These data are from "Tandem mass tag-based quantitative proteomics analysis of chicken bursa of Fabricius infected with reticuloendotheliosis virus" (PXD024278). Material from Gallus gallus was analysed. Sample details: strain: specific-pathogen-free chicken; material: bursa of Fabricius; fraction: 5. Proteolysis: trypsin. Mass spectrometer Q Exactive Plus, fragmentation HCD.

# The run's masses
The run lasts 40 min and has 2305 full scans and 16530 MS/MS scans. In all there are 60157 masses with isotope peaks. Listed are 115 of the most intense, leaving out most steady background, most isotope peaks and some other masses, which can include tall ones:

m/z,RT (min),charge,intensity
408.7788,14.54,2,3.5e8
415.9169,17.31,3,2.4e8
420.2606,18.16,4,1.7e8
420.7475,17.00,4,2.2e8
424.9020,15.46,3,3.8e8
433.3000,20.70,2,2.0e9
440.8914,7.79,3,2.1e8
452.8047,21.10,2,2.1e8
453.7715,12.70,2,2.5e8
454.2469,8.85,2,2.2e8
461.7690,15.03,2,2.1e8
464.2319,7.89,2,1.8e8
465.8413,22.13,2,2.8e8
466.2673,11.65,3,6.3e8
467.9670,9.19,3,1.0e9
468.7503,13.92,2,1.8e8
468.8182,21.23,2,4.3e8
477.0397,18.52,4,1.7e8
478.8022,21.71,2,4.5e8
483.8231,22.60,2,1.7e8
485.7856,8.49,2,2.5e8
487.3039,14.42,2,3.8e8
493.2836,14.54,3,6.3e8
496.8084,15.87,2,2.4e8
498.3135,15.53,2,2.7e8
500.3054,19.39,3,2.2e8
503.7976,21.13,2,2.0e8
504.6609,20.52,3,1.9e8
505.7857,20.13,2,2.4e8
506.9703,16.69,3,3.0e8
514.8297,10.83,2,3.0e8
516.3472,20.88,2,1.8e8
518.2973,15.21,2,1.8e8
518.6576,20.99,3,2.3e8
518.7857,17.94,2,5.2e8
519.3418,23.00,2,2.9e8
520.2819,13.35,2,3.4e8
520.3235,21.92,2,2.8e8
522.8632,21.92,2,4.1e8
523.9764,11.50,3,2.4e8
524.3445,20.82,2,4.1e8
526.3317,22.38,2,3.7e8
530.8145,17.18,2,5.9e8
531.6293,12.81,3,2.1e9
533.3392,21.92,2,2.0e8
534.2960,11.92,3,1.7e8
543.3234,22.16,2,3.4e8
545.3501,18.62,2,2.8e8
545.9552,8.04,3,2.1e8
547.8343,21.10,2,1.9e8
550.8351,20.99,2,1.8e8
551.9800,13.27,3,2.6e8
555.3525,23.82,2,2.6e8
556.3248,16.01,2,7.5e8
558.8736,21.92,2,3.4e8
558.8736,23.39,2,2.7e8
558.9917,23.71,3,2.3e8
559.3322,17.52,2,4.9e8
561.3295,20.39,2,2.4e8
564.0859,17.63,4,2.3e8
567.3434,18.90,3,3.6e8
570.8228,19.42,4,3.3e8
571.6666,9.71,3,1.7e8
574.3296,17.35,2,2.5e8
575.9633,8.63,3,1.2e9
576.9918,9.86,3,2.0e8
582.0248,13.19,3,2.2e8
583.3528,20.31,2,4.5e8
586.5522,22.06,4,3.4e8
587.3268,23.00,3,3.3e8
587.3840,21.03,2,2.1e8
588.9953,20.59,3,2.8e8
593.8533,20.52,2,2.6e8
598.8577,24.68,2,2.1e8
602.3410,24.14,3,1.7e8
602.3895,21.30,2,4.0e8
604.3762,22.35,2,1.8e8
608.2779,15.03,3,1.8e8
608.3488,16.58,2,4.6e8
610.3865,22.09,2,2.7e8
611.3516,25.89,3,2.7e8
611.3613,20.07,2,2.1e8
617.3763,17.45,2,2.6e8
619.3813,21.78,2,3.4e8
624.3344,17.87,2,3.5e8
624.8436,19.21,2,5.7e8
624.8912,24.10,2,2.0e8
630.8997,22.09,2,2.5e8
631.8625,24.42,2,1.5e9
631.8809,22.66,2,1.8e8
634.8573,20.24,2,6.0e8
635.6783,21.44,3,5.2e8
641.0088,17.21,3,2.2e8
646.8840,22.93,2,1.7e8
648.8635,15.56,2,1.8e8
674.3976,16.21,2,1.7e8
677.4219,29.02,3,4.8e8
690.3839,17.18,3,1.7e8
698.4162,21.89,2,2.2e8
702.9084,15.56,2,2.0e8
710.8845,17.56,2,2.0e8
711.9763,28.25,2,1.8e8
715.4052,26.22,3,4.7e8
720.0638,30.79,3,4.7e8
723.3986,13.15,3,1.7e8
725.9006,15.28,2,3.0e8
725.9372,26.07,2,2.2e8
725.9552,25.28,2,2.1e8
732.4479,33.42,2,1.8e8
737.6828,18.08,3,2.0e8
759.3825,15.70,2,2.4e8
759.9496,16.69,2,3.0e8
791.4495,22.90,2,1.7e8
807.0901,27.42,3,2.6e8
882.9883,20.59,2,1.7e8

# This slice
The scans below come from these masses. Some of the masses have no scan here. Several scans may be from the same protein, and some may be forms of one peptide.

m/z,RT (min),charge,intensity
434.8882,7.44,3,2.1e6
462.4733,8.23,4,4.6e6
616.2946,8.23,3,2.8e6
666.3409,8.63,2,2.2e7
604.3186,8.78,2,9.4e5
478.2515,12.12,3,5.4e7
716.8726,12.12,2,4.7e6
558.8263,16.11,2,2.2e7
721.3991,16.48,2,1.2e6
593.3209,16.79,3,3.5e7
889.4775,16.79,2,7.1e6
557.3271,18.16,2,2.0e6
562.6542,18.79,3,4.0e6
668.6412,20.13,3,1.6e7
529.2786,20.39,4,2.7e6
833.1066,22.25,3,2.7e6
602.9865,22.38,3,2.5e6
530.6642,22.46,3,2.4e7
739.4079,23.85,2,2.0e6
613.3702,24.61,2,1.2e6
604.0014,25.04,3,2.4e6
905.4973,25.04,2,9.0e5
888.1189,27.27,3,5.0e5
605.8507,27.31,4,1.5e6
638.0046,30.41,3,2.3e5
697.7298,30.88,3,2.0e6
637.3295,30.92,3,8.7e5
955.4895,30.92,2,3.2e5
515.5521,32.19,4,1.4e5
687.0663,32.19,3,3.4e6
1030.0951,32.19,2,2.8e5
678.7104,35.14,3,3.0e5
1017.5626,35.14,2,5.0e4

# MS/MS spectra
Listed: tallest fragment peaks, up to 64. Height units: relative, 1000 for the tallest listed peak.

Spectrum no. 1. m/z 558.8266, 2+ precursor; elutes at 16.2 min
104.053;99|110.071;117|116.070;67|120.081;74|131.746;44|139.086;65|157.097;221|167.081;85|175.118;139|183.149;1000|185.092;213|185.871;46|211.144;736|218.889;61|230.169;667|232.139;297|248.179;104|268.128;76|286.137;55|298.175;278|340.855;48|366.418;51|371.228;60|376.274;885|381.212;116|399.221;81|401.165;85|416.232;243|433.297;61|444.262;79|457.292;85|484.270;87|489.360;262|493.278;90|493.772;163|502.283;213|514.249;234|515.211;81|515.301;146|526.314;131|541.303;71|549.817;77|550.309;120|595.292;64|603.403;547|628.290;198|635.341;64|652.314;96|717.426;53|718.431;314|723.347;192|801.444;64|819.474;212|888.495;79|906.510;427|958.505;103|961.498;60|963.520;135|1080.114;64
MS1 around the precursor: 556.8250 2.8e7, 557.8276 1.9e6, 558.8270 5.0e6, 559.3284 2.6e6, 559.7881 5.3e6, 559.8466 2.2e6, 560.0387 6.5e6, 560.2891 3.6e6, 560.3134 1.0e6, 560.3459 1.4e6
ID: [+42.0106]-VVGESGLGK[+229.1629] (prob. 0.40)
Ion assignments: 376.274 y1 | 433.297 y2 | 603.403 y4 | 819.474 y6 | 298.175 b3 | 514.249 b5 | 549.817 parent-H2O++ | 550.309 parent-NH3++ | 268.128 int. VGE-H2O | 286.137 int. VGE | 230.169 whole tag

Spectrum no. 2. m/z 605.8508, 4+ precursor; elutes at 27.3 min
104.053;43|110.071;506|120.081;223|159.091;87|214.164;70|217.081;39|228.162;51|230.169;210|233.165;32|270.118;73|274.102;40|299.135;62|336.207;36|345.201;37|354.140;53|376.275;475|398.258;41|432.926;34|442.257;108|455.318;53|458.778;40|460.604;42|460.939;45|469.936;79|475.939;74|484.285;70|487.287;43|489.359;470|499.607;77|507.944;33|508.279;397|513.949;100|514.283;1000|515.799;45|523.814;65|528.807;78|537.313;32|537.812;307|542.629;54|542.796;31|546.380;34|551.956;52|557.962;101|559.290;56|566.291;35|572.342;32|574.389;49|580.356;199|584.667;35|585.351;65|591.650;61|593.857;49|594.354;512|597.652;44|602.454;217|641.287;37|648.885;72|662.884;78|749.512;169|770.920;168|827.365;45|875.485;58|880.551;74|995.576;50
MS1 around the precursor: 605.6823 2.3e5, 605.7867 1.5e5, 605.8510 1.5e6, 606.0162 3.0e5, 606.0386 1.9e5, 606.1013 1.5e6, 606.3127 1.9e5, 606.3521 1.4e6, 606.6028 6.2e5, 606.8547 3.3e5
ID: [+229.1629]-DVDK[+229.1629]GTLHTDMFLLK[+229.1629] (prob. 0.99)
Ion assignments: 376.275 y1 | 489.359 y2 | 749.512 y4 | 880.551 y5 | 995.576 y6 | 559.290 b3 | 458.778 b4++ | 487.287 b5++ | 537.812 b6++ | 594.354 b7++ | 662.884 b8++ | 442.257 b8+++ | 475.939 b9+++ | 770.920 b10++ | 514.283 b10+++ | 557.962 b11+++ | 528.807 b6-H2O++ | 585.351 b7-H2O++ | 217.081 int. TD | 354.140 int. HTD | 104.053 imm(M) | 110.071 imm(H) | 120.081 imm(F) | 230.169 whole tag

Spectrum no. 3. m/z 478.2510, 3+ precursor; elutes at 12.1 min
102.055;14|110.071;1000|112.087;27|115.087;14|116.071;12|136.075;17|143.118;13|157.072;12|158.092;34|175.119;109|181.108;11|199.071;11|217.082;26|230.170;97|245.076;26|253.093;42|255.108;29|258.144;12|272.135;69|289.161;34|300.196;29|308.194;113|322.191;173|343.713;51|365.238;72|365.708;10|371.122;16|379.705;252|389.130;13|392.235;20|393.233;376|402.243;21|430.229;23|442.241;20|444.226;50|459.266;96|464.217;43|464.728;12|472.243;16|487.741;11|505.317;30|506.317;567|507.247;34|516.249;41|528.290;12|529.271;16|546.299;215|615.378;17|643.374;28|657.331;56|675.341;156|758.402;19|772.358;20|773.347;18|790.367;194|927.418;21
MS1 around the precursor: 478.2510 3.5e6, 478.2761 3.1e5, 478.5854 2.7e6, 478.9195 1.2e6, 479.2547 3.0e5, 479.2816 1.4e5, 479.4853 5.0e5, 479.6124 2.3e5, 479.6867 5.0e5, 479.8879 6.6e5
ID: [+229.1629]-YLHDESGLNR (prob. 0.99)
Ion assignments: 175.119 y1 | 289.161 y2 | 402.243 y3 | 459.266 y4 | 546.299 y5 | 675.341 y6 | 790.367 y7 | 927.418 y8 | 464.217 y8++ | 393.233 b1 | 506.317 b2 | 643.374 b3 | 322.191 b3++ | 758.402 b4 | 379.705 b4++ | 444.226 b5++ | 487.741 b6++ | 516.249 b7++ | 158.092 y1-NH3 | 272.135 y2-NH3 | 442.241 y4-NH3 | 528.290 y5-H2O | 529.271 y5-NH3 | 657.331 y6-H2O | 772.358 y7-H2O | 773.347 y7-NH3 | 507.247 b7-H2O++ | 365.238 a1 | 615.378 a3 | 472.243 parent-H2O+++ | 199.071 int. ES-H2O | 217.082 int. ES | 245.076 int. DE | 253.093 int. HD | 258.144 int. SGL | 389.130 int. DESG | 102.055 imm(E) | 110.071 imm(H) | 112.087 imm(R-NH3) | 136.075 imm(Y) | 230.170 whole tag

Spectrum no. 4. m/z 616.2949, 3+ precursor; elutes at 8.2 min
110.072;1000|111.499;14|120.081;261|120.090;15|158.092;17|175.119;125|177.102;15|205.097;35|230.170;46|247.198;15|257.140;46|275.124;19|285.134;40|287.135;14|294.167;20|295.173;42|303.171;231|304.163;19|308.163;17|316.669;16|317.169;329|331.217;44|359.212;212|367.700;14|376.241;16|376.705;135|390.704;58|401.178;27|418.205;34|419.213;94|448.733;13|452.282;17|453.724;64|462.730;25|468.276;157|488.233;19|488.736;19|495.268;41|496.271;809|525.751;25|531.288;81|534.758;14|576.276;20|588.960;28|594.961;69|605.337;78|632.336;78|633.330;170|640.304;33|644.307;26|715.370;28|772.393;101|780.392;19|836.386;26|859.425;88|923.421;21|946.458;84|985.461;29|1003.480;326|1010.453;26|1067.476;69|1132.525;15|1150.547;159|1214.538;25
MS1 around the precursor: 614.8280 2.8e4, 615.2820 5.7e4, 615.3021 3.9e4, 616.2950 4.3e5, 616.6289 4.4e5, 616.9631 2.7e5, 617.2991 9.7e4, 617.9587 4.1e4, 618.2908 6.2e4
ID: [+229.1629]-EHHFGSSGM[+15.9949]TLNER (prob. 0.99)
Ion assignments: 175.119 y1 | 304.163 y2 | 418.205 y3 | 531.288 y4 | 632.336 y5 | 316.669 y5++ | 836.386 y7 | 923.421 y8 | 1010.453 y9 | 1067.476 y10 | 1214.538 y11 | 359.212 b1 | 496.271 b2 | 633.330 b3 | 317.169 b3++ | 780.392 b4 | 390.704 b4++ | 419.213 b5++ | 462.730 b6++ | 534.758 b8++ | 158.092 y1-NH3 | 287.135 y2-NH3 | 401.178 y3-NH3 | 257.140 y4-H2O++ | 715.370 y6-CH4SO | 772.393 y7-CH4SO | 859.425 y8-CH4SO | 946.458 y9-CH4SO | 1003.480 y10-CH4SO | 1150.547 y11-CH4SO | 308.163 b3-H2O++ | 453.724 b6-H2O++ | 525.751 b8-H2O++ | 331.217 a1 | 468.276 a2 | 605.337 a3 | 594.961 parent-CH4SO+++ | 177.102 int. FG-CO | 205.097 int. FG | 275.124 int. HH | 285.134 int. HF | 110.072 imm(H) | 120.081 imm(F) | 230.170 whole tag

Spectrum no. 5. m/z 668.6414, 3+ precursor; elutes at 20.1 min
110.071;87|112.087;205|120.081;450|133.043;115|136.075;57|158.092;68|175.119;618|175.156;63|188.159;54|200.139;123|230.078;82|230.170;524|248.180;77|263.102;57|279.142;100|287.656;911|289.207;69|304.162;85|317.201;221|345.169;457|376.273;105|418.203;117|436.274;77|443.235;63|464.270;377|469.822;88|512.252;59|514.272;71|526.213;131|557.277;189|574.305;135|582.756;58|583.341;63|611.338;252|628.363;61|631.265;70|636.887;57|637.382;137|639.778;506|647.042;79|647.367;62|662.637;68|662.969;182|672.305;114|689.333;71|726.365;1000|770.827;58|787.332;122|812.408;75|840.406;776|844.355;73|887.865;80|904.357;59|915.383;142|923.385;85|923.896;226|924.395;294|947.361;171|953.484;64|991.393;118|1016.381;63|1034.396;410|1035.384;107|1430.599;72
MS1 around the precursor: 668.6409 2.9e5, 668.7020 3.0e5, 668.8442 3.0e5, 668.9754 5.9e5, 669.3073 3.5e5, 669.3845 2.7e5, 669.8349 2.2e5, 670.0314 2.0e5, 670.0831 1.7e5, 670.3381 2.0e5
ID: [+229.1629]-SFFDNISC[+57.0215]DDNRER (prob. 0.99)
Ion assignments: 175.119 y1 | 304.162 y2 | 574.305 y4 | 287.656 y4++ | 689.333 y5 | 345.169 y5++ | 526.213 y8++ | 582.756 y9++ | 639.778 y10++ | 770.827 y12++ | 844.355 y13++ | 317.201 b1 | 464.270 b2 | 611.338 b3 | 726.365 b4 | 840.406 b5 | 953.484 b6 | 1430.599 b10 | 158.092 y1-NH3 | 443.235 y3-NH3 | 557.277 y4-NH3 | 279.142 y4-NH3++ | 672.305 y5-NH3 | 787.332 y6-NH3 | 947.361 y7-NH3 | 1034.396 y8-NH3 | 631.265 y10-NH3++ | 289.207 a1 | 436.274 a2 | 583.341 a3 | 812.408 a5 | 662.637 parent-H2O+++ | 662.969 parent-NH3+++ | 230.078 int. DN | 263.102 int. FD | 112.087 imm(R-NH3) | 120.081 imm(F) | 133.043 imm(C(cam)) | 230.170 whole tag

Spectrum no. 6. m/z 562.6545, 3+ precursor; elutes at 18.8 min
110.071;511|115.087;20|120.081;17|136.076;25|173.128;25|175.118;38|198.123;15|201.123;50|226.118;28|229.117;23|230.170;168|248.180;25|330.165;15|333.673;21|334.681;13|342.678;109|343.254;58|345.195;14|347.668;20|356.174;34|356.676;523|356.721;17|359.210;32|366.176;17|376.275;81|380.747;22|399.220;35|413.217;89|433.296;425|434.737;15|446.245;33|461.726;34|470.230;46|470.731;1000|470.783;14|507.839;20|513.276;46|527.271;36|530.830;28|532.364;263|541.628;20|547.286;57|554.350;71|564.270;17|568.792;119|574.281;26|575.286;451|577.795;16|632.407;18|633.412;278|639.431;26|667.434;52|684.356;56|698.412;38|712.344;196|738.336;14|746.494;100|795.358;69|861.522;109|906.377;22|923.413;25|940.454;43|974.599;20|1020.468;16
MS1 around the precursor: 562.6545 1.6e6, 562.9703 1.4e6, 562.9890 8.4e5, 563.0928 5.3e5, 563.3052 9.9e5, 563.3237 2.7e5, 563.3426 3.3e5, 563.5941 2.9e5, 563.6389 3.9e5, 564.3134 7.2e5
ID: [+229.1629]-ESEHLDITVGK[+229.1629] (prob. 0.99)
Ion assignments: 376.275 y1 | 433.296 y2 | 532.364 y3 | 633.412 y4 | 746.494 y5 | 861.522 y6 | 974.599 y7 | 359.210 b1 | 446.245 b2 | 575.286 b3 | 712.344 b4 | 356.676 b4++ | 413.217 b5++ | 940.454 b6 | 470.731 b6++ | 527.271 b7++ | 577.795 b8++ | 347.668 b4-H2O++ | 461.726 b6-H2O++ | 568.792 b8-H2O++ | 547.286 a3 | 173.128 int. TV-CO | 201.123 int. TV | 229.117 int. LD | 330.165 int. DIT | 366.176 int. HLD | 110.071 imm(H) | 230.170 whole tag

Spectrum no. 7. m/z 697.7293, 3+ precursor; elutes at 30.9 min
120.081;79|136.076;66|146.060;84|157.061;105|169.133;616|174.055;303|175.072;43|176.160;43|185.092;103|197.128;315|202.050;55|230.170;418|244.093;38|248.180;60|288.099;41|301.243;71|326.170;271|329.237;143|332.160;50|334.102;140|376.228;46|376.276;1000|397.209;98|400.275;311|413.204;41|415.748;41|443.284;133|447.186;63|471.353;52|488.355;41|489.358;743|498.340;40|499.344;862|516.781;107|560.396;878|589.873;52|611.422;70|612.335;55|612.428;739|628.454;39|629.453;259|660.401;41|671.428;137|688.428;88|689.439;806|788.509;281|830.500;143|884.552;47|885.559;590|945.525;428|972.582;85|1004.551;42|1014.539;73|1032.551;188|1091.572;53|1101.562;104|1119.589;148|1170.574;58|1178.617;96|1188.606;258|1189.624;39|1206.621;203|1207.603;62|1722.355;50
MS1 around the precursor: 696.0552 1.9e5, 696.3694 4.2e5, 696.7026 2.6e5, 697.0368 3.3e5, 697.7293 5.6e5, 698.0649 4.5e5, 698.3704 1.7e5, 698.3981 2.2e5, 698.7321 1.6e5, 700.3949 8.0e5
ID: [+229.1629]-VAVIW[+31.9898]DSSSPVEALK[+229.1629] (prob. 0.90)
Ion assignments: 376.276 y1 | 489.358 y2 | 560.396 y3 | 689.439 y4 | 788.509 y5 | 885.559 y6 | 443.284 y6++ | 329.237 b1 | 400.275 b2 | 499.344 b3 | 612.428 b4 | 830.500 b5 | 945.525 b6 | 1032.551 b7 | 1119.589 b8 | 1206.621 b9 | 671.428 y4-H2O | 1014.539 b7-H2O | 1188.606 b9-H2O | 301.243 a1 | 471.353 a3 | 1178.617 a9 | 157.061 int. SS-H2O | 169.133 int. PV-CO | 175.072 int. SS | 185.092 int. SP | 197.128 int. PV | 326.170 int. PVE | 332.160 int. IW[+31.9898] | 334.102 int. W[+31.9898]D | 397.209 int. PVEA | 413.204 int. SPVE | 447.186 int. IW[+31.9898]D | 230.170 whole tag

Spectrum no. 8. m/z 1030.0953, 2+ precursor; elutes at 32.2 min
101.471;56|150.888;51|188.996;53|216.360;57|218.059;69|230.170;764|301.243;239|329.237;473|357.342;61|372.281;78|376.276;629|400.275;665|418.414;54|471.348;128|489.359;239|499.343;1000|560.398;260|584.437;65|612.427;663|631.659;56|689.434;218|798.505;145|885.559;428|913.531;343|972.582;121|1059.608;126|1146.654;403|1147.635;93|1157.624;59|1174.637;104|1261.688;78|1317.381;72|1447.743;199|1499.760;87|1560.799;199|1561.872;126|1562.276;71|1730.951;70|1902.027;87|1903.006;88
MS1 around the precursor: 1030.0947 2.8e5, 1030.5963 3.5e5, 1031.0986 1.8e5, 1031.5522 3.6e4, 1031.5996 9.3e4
Relative to scan 7, the neutral mass is about 31.99 Da lighter. Shared peaks include that scan's b2, b3, b4, y1, y2, y3, y4 and y6. Moved by the same mass: that scan's b5 to 798.505, b6 to 913.531, b9 to 1174.637.
ID: [+229.1629]-VAVIWDSSSPVEALK[+229.1629] (prob. 0.99)
Ion assignments: 376.276 y1 | 489.359 y2 | 560.398 y3 | 689.434 y4 | 885.559 y6 | 972.582 y7 | 1059.608 y8 | 1146.654 y9 | 1261.688 y10 | 1447.743 y11 | 1730.951 y14 | 329.237 b1 | 400.275 b2 | 499.343 b3 | 612.427 b4 | 798.505 b5 | 913.531 b6 | 1174.637 b9 | 301.243 a1 | 372.281 a2 | 471.348 a3 | 230.170 whole tag

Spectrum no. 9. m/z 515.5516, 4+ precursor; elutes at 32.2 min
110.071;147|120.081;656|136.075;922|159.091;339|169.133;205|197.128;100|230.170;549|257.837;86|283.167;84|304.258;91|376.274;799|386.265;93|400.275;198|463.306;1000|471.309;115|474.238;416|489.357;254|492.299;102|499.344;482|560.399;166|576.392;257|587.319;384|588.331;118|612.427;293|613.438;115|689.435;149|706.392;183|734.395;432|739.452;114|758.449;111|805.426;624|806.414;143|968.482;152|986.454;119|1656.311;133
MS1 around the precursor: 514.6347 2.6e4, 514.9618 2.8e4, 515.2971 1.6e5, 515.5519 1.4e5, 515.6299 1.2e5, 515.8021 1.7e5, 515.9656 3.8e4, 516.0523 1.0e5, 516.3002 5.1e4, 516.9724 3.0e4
Same neutral mass as scan 8, at another charge and at about the same time. Shared peaks include that scan's b2, b3, b4, y1, y2, y3 and y4.
ID: [+229.1629]-VAVIWDSSSPVEALK[+229.1629] (prob. 0.99)
Ion assignments: 376.274 y1 | 489.357 y2 | 560.399 y3 | 689.435 y4 | 400.275 b2 | 499.344 b3 | 612.427 b4 | 159.091 imm(W) | 230.170 whole tag
Looks chimeric with: [+229.1629]-EDIFAYLSK[+229.1629] (3+), giving 463.306 y2 | 474.238 b2 | 576.392 y3 | 587.319 b3 | 734.395 b4 | 739.452 y4 | 805.426 b5

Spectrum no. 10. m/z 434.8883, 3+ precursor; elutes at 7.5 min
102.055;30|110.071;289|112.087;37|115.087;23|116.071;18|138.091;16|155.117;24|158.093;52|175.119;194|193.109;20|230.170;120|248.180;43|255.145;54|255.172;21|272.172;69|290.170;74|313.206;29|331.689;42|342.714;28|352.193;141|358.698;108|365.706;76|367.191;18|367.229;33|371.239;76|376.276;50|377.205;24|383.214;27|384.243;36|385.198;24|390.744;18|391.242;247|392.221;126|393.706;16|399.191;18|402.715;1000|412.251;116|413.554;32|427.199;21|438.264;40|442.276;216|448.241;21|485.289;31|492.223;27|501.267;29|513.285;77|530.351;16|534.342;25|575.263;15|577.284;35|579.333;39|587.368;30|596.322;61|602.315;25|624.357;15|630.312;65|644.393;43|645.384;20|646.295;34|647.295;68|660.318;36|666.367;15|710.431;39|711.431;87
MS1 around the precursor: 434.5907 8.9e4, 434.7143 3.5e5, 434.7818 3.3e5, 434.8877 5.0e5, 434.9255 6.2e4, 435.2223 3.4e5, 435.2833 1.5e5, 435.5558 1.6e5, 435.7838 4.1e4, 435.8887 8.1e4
ID: [+229.1629]-M[+15.9949]AEM[+15.9949]HAVPR (prob. 0.99)
Ion assignments: 175.119 y1 | 272.172 y2 | 371.239 y3 | 442.276 y4 | 579.333 y5 | 290.170 y5++ | 377.205 b1 | 448.241 b2 | 577.284 b3 | 158.093 y1-NH3 | 255.145 y2-NH3 | 384.243 b2-CH4SO | 513.285 b3-CH4SO | 660.318 b4-CH4SO | 413.554 parent-CH4SO+++ | 102.055 imm(E) | 110.071 imm(H) | 112.087 imm(R-NH3) | 230.170 whole tag

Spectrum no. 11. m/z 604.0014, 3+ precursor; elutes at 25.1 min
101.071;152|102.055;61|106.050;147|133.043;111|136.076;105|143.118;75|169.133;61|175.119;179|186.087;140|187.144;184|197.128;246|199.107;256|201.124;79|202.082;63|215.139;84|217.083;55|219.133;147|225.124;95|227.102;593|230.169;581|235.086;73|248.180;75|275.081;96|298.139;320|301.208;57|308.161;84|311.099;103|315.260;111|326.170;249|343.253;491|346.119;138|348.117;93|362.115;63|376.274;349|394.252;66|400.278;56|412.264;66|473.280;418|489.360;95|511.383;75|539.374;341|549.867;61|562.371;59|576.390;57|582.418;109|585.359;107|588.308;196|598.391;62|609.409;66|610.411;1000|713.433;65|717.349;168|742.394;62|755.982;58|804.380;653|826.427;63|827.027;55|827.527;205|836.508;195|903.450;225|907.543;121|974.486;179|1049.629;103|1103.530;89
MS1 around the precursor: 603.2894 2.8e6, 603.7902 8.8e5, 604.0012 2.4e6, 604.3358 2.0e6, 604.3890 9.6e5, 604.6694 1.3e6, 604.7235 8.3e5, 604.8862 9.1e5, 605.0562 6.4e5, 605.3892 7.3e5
ID: [+229.1629]-LPVAPEAVSEDGQIR (prob. 0.99)
Ion assignments: 175.119 y1 | 473.280 y4 | 588.308 y5 | 717.349 y6 | 804.380 y7 | 903.450 y8 | 974.486 y9 | 1103.530 y10 | 343.253 b1 | 539.374 b3 | 610.411 b4 | 836.508 b6 | 907.543 b7 | 315.260 a1 | 511.383 a3 | 582.418 a4 | 169.133 int. PV-CO | 186.087 int. GQ | 197.128 int. PV | 199.107 int. PE-CO | 217.083 int. SE | 227.102 int. PE | 298.139 int. APE | 101.071 imm(Q) | 102.055 imm(E) | 230.169 whole tag

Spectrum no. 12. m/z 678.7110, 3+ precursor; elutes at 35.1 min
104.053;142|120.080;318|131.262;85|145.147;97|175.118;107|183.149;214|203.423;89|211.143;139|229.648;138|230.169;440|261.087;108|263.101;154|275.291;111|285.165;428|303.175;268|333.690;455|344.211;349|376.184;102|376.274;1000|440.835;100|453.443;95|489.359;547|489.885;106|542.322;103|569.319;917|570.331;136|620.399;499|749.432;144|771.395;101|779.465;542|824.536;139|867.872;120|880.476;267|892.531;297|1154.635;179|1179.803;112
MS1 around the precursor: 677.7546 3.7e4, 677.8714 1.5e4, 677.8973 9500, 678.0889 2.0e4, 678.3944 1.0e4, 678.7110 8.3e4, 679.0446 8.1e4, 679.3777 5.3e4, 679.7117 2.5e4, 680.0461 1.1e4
ID: [+229.1629]-NPQPLIFDMEMLK[+229.1629] (prob. 0.99)
Ion assignments: 376.274 y1 | 489.359 y2 | 620.399 y3 | 749.432 y4 | 880.476 y5 | 344.211 b1 | 569.319 b3 | 779.465 b5 | 892.531 b6 | 1154.635 b8 | 183.149 int. PL-CO | 211.143 int. PL | 261.087 int. ME | 263.101 int. FD | 376.184 int. IFD | 104.053 imm(M) | 120.080 imm(F) | 230.169 whole tag

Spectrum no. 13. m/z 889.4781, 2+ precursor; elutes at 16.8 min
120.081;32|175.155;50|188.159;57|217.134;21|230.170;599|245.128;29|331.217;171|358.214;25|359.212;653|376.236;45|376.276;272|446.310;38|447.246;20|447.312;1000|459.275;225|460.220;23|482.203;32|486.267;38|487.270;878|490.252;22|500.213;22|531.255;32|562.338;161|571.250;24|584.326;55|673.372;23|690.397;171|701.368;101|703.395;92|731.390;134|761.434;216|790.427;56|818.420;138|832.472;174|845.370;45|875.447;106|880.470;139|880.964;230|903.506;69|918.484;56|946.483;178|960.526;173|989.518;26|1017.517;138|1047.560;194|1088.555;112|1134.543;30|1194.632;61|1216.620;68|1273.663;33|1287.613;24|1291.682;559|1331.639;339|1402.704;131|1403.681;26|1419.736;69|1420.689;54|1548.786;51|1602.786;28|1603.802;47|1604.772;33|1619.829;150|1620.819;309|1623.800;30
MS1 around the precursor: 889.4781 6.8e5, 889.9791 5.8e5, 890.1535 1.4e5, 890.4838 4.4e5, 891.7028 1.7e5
ID: [+229.1629]-EQPFSGAAAQDAK[+229.1629] (prob. 0.99)
Ion assignments: 376.276 y1 | 447.312 y2 | 562.338 y3 | 690.397 y4 | 761.434 y5 | 832.472 y6 | 903.506 y7 | 960.526 y8 | 1047.560 y9 | 1194.632 y10 | 1291.682 y11 | 1419.736 y12 | 359.212 b1 | 487.270 b2 | 584.326 b3 | 731.390 b4 | 818.420 b5 | 875.447 b6 | 946.483 b7 | 1017.517 b8 | 1088.555 b9 | 1216.620 b10 | 1331.639 b11 | 673.372 y4-NH3 | 1273.663 y11-H2O | 701.368 y12-H2O++ | 331.217 a1 | 459.275 a2 | 703.395 a4 | 790.427 a5 | 918.484 a7 | 989.518 a8 | 880.470 parent-H2O++ | 880.964 parent-NH3++ | 217.134 int. PF-CO | 245.128 int. PF | 460.220 int. QPFS | 531.255 int. PFSGAA | 120.081 imm(F) | 230.170 whole tag

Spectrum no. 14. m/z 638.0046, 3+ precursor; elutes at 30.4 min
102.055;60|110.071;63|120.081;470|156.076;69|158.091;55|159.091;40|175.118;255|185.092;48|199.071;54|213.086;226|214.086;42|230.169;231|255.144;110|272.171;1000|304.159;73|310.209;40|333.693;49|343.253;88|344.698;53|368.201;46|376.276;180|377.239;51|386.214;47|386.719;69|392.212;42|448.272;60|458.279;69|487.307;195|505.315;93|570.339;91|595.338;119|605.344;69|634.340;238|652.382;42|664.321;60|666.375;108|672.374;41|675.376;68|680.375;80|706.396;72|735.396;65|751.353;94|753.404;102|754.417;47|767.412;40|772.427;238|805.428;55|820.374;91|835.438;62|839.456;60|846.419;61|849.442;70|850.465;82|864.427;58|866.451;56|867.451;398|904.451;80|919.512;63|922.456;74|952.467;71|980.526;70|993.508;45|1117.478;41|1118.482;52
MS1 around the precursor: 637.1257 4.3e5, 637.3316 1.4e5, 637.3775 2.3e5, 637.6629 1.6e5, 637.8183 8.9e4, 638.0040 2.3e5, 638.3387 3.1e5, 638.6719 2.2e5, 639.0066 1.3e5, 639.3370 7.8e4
ID: [+229.1629]-LSGM[+15.9949]PDLSLSFMNPR picked at isotope +2 (prob. 0.90)
Ion assignments: 175.118 y1 | 272.171 y2 | 386.214 y3 | 664.321 y5 | 751.353 y6 | 343.253 b1 | 487.307 b3 | 634.340 b4 | 846.419 b6 | 158.091 y1-NH3 | 255.144 y2-NH3 | 368.201 y3-H2O | 570.339 b4-CH4SO | 120.081 imm(F) | 230.169 whole tag

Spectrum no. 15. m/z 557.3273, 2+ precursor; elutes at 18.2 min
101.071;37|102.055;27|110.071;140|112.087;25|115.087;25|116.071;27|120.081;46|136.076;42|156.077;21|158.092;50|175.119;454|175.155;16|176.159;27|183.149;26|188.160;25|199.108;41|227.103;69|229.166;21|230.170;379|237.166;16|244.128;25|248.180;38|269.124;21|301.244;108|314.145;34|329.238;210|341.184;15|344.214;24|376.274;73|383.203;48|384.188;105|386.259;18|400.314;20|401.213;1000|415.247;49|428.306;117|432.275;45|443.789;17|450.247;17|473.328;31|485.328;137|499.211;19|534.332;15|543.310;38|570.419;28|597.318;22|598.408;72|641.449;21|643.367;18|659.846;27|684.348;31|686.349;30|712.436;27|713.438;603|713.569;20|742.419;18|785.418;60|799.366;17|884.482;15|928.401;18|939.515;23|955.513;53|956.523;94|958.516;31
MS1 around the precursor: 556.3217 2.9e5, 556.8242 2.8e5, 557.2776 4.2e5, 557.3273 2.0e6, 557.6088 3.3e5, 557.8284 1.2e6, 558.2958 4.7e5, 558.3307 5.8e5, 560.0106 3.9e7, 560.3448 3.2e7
ID: [+229.1629]-VVGIDPER (prob. 0.90)
Ion assignments: 175.119 y1 | 401.213 y3 | 686.349 y6 | 785.418 y7 | 329.238 b1 | 428.306 b2 | 485.328 b3 | 598.408 b4 | 713.438 b5 | 158.092 y1-NH3 | 383.203 y3-H2O | 384.188 y3-NH3 | 499.211 y4-NH3 | 301.244 a1 | 400.314 a2 | 570.419 a4 | 199.108 int. PE-CO | 227.103 int. PE | 102.055 imm(E) | 112.087 imm(R-NH3) | 230.170 whole tag
Looks chimeric with: [+229.1629]-NAQQAEDSFQFR (3+), giving 415.247 b2 | 450.247 y3 | 543.310 b3 | 597.318 y4 | 684.348 y5

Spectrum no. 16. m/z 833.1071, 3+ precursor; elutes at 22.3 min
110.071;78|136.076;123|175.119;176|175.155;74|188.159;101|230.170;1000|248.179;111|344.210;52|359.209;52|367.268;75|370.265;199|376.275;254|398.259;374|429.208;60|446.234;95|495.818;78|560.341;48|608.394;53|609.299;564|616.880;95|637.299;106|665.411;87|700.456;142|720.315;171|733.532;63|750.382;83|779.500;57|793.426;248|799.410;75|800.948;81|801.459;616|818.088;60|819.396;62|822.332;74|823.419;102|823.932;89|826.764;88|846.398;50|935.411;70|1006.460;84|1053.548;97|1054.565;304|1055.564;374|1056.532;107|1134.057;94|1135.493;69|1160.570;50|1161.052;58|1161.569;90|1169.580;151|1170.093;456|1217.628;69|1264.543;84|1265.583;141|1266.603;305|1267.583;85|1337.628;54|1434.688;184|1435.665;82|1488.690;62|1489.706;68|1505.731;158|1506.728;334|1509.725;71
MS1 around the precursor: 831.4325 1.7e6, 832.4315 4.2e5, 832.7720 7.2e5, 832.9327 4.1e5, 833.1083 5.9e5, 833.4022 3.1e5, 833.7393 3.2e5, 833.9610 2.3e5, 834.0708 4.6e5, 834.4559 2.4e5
ID: [+229.1629]-NC[+57.0215]TC[+57.0215]GLAEELEQEK[+229.1629]K[+229.1629] picked at isotope +1 (prob. 0.90)
Ion assignments: 376.275 y1 | 733.532 y2 | 367.268 y2++ | 495.818 y4++ | 560.341 y5++ | 616.880 y6++ | 344.210 b1 | 822.332 b5 | 935.411 b6 | 1006.460 b7 | 1135.493 b8 | 1264.543 b9 | 826.764 parent-H2O+++ | 230.170 whole tag

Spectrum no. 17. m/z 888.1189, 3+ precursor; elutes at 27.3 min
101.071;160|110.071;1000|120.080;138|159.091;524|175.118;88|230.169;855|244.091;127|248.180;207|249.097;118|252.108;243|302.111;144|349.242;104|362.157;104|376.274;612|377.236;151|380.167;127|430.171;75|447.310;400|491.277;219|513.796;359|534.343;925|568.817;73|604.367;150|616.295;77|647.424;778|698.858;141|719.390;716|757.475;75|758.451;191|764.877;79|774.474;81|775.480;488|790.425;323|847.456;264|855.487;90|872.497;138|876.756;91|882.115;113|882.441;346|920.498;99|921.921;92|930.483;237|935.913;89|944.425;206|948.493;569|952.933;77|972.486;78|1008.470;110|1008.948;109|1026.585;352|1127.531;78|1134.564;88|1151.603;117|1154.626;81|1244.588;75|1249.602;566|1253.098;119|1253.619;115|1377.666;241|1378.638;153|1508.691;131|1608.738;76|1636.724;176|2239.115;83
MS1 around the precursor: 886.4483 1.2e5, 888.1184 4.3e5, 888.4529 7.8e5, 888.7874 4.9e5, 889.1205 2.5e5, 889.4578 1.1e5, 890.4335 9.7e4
ID: [+229.1629]-FNLDAGTWDQMQHNQLSAK[+229.1629] (prob. 0.99)
Ion assignments: 376.274 y1 | 447.310 y2 | 534.343 y3 | 647.424 y4 | 775.480 y5 | 1026.585 y7 | 513.796 y7++ | 1154.626 y8 | 764.877 y11++ | 972.486 y15++ | 377.236 b1 | 491.277 b2 | 604.367 b3 | 719.390 b4 | 790.425 b5 | 847.456 b6 | 948.493 b7 | 1134.564 b8 | 1249.602 b9 | 1377.666 b10 | 1508.691 b11 | 1636.724 b12 | 944.425 b14++ | 1008.470 b15++ | 757.475 y5-H2O | 758.451 y5-NH3 | 872.497 y6-NH3 | 568.817 y8-H2O++ | 698.858 y10-NH3++ | 930.483 b7-H2O | 935.913 b14-NH3++ | 349.242 a1 | 920.498 a7 | 882.115 parent-H2O+++ | 882.441 parent-NH3+++ | 244.091 int. DQ | 252.108 int. HN | 302.111 int. WD | 380.167 int. QHN | 430.171 int. WDQ | 101.071 imm(Q) | 110.071 imm(H) | 120.080 imm(F) | 159.091 imm(W) | 230.169 whole tag

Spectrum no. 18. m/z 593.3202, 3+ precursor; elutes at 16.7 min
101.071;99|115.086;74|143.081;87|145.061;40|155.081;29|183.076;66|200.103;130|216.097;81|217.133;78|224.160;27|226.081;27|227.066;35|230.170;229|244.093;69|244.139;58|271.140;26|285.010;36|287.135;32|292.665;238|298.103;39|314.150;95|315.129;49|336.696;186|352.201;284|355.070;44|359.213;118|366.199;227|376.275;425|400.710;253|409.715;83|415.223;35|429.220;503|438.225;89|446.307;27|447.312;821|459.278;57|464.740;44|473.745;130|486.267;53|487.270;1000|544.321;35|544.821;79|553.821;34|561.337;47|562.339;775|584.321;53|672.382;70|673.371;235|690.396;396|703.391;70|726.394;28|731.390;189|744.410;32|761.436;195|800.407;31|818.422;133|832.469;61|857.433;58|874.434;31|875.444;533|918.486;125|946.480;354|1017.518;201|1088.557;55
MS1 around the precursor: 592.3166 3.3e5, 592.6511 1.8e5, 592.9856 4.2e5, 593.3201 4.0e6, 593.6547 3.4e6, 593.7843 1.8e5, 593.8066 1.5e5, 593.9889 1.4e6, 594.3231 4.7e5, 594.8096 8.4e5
Same neutral mass as scan 13, at another charge and at about the same time. Shared peaks include scan 13's b8, b9, y1, y2, y3, y4, y5 and y6.
ID: [+229.1629]-EQPFSGAAAQDAK[+229.1629] (prob. 0.99)
Ion assignments: 376.275 y1 | 447.312 y2 | 224.160 y2++ | 562.339 y3 | 690.396 y4 | 761.436 y5 | 832.469 y6 | 359.213 b1 | 487.270 b2 | 584.321 b3 | 731.390 b4 | 818.422 b5 | 875.444 b6 | 946.480 b7 | 1017.518 b8 | 1088.557 b9 | 672.382 y4-H2O | 673.371 y4-NH3 | 336.696 y4-H2O++ | 744.410 y5-NH3 | 800.407 b5-H2O | 857.433 b6-H2O | 459.278 a2 | 703.391 a4 | 918.486 a7 | 115.086 int. AA-CO | 143.081 int. AA | 145.061 int. SG | 200.103 int. AQ | 216.097 int. SGA | 244.093 int. QD | 271.140 int. AAQ | 287.135 int. SGAA | 315.129 int. AQD | 101.071 imm(Q) | 230.170 whole tag

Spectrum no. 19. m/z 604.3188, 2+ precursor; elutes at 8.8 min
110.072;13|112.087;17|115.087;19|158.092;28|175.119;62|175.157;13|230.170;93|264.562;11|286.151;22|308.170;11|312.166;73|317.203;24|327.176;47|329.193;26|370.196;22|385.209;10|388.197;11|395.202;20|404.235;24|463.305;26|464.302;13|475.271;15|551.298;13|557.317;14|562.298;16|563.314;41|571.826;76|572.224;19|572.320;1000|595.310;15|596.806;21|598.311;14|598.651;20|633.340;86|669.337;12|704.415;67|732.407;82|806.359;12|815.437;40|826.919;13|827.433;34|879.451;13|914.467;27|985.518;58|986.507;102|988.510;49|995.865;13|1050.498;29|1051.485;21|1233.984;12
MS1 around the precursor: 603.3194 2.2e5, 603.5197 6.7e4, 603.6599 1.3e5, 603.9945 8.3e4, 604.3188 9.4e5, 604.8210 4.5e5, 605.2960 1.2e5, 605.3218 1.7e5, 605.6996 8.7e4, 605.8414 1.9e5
ID: [+229.1629]-SSASAVM[+15.9949]PGR (prob. 0.99)
Ion assignments: 175.119 y1 | 329.193 y3 | 317.203 b1 | 404.235 b2 | 475.271 b3 | 562.298 b4 | 633.340 b5 | 732.407 b6 | 879.451 b7 | 158.092 y1-NH3 | 312.166 y3-NH3 | 827.433 y9-CH4SO | 704.415 a6 | 572.320 parent-CH4SO++ | 595.310 parent-H2O++ | 112.087 imm(R-NH3) | 230.170 whole tag

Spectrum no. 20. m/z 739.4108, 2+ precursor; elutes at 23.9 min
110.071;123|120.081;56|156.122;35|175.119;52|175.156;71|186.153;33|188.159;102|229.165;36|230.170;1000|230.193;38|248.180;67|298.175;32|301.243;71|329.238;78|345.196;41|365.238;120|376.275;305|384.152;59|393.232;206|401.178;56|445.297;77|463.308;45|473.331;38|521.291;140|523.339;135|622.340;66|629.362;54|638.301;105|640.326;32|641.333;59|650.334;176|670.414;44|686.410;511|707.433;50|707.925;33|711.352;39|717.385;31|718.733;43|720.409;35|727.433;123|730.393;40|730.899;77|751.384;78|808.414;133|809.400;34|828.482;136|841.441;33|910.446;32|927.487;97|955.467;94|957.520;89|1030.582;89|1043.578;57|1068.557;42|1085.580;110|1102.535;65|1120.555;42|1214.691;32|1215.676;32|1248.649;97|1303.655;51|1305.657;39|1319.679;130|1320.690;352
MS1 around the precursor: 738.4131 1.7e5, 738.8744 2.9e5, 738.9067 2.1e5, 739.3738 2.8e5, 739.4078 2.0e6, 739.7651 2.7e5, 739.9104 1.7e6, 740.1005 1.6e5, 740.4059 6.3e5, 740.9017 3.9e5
ID: [+229.1629]-YQETGFFK[+229.1629] (prob. 0.99)
Ion assignments: 376.275 y1 | 523.339 y2 | 670.414 y3 | 727.433 y4 | 828.482 y5 | 957.520 y6 | 1085.580 y7 | 393.232 b1 | 521.291 b2 | 650.334 b3 | 751.384 b4 | 808.414 b5 | 955.467 b6 | 1102.535 b7 | 1068.557 y7-NH3 | 365.238 a1 | 622.340 a3 | 730.393 parent-H2O++ | 730.899 parent-NH3++ | 120.081 imm(F) | 230.170 whole tag

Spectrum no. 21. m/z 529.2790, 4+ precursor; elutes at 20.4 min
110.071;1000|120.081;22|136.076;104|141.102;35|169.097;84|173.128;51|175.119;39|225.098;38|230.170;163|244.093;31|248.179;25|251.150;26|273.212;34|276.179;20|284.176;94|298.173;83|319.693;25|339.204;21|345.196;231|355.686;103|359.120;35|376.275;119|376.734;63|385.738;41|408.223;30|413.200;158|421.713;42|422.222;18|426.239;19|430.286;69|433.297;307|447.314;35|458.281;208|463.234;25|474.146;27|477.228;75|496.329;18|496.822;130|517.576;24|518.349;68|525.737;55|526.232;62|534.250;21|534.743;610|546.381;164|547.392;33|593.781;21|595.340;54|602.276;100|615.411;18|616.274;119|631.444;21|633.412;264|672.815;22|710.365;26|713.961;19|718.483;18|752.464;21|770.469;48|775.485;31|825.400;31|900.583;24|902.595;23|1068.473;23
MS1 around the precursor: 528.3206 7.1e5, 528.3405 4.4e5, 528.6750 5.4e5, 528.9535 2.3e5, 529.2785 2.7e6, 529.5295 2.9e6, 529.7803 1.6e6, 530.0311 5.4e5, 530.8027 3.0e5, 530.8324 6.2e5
ID: [+229.1629]-DLDLREFASQSC[+57.0215]SK[+229.1629] (prob. 0.60)
Ion assignments: 376.275 y1 | 710.365 y4 | 355.686 y4++ | 463.234 y6++ | 345.196 b1 | 458.281 b2 | 430.286 a2 | 120.081 imm(F) | 230.170 whole tag

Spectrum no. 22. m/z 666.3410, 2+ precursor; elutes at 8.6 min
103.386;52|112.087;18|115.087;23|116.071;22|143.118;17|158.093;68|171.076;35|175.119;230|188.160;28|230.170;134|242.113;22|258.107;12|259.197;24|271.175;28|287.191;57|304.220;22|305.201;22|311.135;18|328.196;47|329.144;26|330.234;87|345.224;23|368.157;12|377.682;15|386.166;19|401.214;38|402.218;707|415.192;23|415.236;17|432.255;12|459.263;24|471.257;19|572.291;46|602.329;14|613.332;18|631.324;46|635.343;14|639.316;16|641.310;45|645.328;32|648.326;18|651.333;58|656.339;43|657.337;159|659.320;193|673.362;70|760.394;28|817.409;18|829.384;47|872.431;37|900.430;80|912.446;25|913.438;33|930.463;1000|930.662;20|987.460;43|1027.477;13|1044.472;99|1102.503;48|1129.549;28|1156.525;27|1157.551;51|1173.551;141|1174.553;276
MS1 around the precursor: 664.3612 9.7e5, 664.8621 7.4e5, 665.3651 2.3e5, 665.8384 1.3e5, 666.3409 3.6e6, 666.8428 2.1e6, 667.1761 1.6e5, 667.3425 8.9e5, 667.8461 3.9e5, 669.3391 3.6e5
ID: [+229.1629]-GDP[+15.9949]GSP[+15.9949]GASGLR (prob. 0.75)
Ion assignments: 175.119 y1 | 345.224 y3 | 432.255 y4 | 673.362 y7 | 760.394 y8 | 817.409 y9 | 930.463 y10 | 287.191 b1 | 402.218 b2 | 572.291 b4 | 659.320 b5 | 829.384 b7 | 900.430 b8 | 987.460 b9 | 1044.472 b10 | 158.093 y1-NH3 | 271.175 y2-NH3 | 328.196 y3-NH3 | 656.339 y7-NH3 | 912.446 y10-H2O | 913.438 y10-NH3 | 1027.477 y11-H2O | 641.310 b5-H2O | 259.197 a1 | 631.324 a5 | 872.431 a8 | 657.337 parent-H2O++ | 171.076 int. P[+15.9949]G | 242.113 int. P[+15.9949]GA | 258.107 int. P[+15.9949]GS | 329.144 int. SP[+15.9949]GA | 386.166 int. P[+15.9949]GASG | 112.087 imm(R-NH3) | 230.170 whole tag

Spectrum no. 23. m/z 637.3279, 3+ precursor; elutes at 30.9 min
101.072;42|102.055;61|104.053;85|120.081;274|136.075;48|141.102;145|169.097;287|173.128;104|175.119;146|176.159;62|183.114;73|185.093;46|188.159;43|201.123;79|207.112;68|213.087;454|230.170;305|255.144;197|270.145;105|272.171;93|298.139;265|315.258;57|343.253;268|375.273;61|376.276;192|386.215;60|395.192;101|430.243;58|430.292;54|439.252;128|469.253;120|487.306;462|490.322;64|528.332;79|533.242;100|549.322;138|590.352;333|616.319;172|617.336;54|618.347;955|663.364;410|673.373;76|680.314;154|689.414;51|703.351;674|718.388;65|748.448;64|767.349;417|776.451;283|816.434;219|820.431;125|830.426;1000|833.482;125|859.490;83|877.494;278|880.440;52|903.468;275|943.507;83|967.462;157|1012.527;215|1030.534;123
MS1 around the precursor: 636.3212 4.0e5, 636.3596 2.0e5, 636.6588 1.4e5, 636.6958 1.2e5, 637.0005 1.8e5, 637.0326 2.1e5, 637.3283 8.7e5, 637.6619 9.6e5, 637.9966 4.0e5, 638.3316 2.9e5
ID: [+229.1629]-LSGMPDLSLSFM[+15.9949]NPR (prob. 0.99)
Ion assignments: 175.119 y1 | 272.171 y2 | 386.215 y3 | 533.242 y4 | 680.314 y5 | 767.349 y6 | 880.440 y7 | 967.462 y8 | 343.253 b1 | 430.292 b2 | 487.306 b3 | 618.347 b4 | 830.426 b6 | 943.507 b7 | 1030.534 b8 | 255.144 y2-NH3 | 469.253 y4-CH4SO | 616.319 y5-CH4SO | 703.351 y6-CH4SO | 816.434 y7-CH4SO | 903.468 y8-CH4SO | 1012.527 b8-H2O | 315.258 a1 | 590.352 a4 | 173.128 int. LS-CO | 183.114 int. LS-H2O | 185.093 int. PD-CO | 201.123 int. LS | 213.087 int. PD | 104.053 imm(M) | 120.081 imm(F) | 230.170 whole tag

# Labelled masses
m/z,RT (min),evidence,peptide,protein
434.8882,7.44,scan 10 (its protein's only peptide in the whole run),[+229.1629]-M[+15.9949]AEM[+15.9949]HAVPR,DPYSL3 (rests on one peptide)
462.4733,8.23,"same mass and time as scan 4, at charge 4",[+229.1629]-EHHFGSSGM[+15.9949]TLNER,THRAP3
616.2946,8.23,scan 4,[+229.1629]-EHHFGSSGM[+15.9949]TLNER,THRAP3
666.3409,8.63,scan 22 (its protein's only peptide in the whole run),[+229.1629]-GDP[+15.9949]GSP[+15.9949]GASGLR (uncertain),"COL4A2, if the peptide is right (rests on one peptide)"
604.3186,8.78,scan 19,[+229.1629]-SSASAVM[+15.9949]PGR,MCM3AP
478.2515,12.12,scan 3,[+229.1629]-YLHDESGLNR,SEPTIN2
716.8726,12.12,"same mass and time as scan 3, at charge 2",[+229.1629]-YLHDESGLNR,SEPTIN2
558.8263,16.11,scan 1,[+42.0106]-VVGESGLGK[+229.1629] (only a guess),"SEPTIN2, if the peptide is right"
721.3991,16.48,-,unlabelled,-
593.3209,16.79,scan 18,[+229.1629]-EQPFSGAAAQDAK[+229.1629],THRAP3
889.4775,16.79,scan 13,[+229.1629]-EQPFSGAAAQDAK[+229.1629],THRAP3
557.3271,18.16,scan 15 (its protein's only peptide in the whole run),[+229.1629]-VVGIDPER,AIFM2 (rests on one peptide)
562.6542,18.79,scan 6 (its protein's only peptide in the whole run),[+229.1629]-ESEHLDITVGK[+229.1629],TMX4 (rests on one peptide)
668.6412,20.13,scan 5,[+229.1629]-SFFDNISC[+57.0215]DDNRER,LSM14A
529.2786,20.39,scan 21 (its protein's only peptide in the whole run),[+229.1629]-DLDLREFASQSC[+57.0215]SK[+229.1629] (uncertain),"USP2, if the peptide is right (rests on one peptide)"
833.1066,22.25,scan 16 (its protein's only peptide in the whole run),[+229.1629]-NC[+57.0215]TC[+57.0215]GLAEELEQEK[+229.1629]K[+229.1629] picked at isotope +1,CIAPIN1 (rests on one peptide)
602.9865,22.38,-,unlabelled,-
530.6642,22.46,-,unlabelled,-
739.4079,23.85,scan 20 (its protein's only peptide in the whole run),[+229.1629]-YQETGFFK[+229.1629],STAMBP (rests on one peptide)
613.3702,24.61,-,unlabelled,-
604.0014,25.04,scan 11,[+229.1629]-LPVAPEAVSEDGQIR,MCM3AP
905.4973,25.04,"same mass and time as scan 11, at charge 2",[+229.1629]-LPVAPEAVSEDGQIR,MCM3AP
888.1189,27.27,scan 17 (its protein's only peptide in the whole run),[+229.1629]-FNLDAGTWDQMQHNQLSAK[+229.1629],CD1G (rests on one peptide)
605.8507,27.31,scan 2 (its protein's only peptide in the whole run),[+229.1629]-DVDK[+229.1629]GTLHTDMFLLK[+229.1629],KLHDC4 (rests on one peptide)
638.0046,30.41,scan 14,[+229.1629]-LSGM[+15.9949]PDLSLSFMNPR picked at isotope +2,AP3M1
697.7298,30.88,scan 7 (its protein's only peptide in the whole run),[+229.1629]-VAVIW[+31.9898]DSSSPVEALK[+229.1629],CIAPIN1 (rests on one peptide)
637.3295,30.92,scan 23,[+229.1629]-LSGMPDLSLSFM[+15.9949]NPR,AP3M1
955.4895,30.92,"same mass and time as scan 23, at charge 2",[+229.1629]-LSGMPDLSLSFM[+15.9949]NPR,AP3M1
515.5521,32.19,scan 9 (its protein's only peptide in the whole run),[+229.1629]-VAVIWDSSSPVEALK[+229.1629],CIAPIN1 (rests on one peptide)
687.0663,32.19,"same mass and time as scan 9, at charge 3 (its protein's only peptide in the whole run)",[+229.1629]-VAVIWDSSSPVEALK[+229.1629],CIAPIN1 (rests on one peptide)
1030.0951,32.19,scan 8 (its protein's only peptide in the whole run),[+229.1629]-VAVIWDSSSPVEALK[+229.1629],CIAPIN1 (rests on one peptide)
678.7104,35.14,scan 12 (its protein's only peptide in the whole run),[+229.1629]-NPQPLIFDMEMLK[+229.1629],AIP (rests on one peptide)
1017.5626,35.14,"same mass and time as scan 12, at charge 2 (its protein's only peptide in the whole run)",[+229.1629]-NPQPLIFDMEMLK[+229.1629],AIP (rests on one peptide)

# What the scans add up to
- Scans 4, 13 and 18: 2 peptides of Thyroid hormone receptor associated protein 3 (THRAP3, F1NY54). These scans cover residues 203-215 and 652-665 of its 966 residues.
- Scans 7, 8, 9 and 16: 2 peptides of Anamorsin (CIAPIN1, Q5ZJA2). These scans cover residues 12-26 and 248-262 of its 306 residues.
- Scans 11 and 19: 2 peptides of Germinal-center associated nuclear protein (MCM3AP, A0A8V0YEE2). These scans cover residues 364-373 and 1577-1591 of its 1792 residues.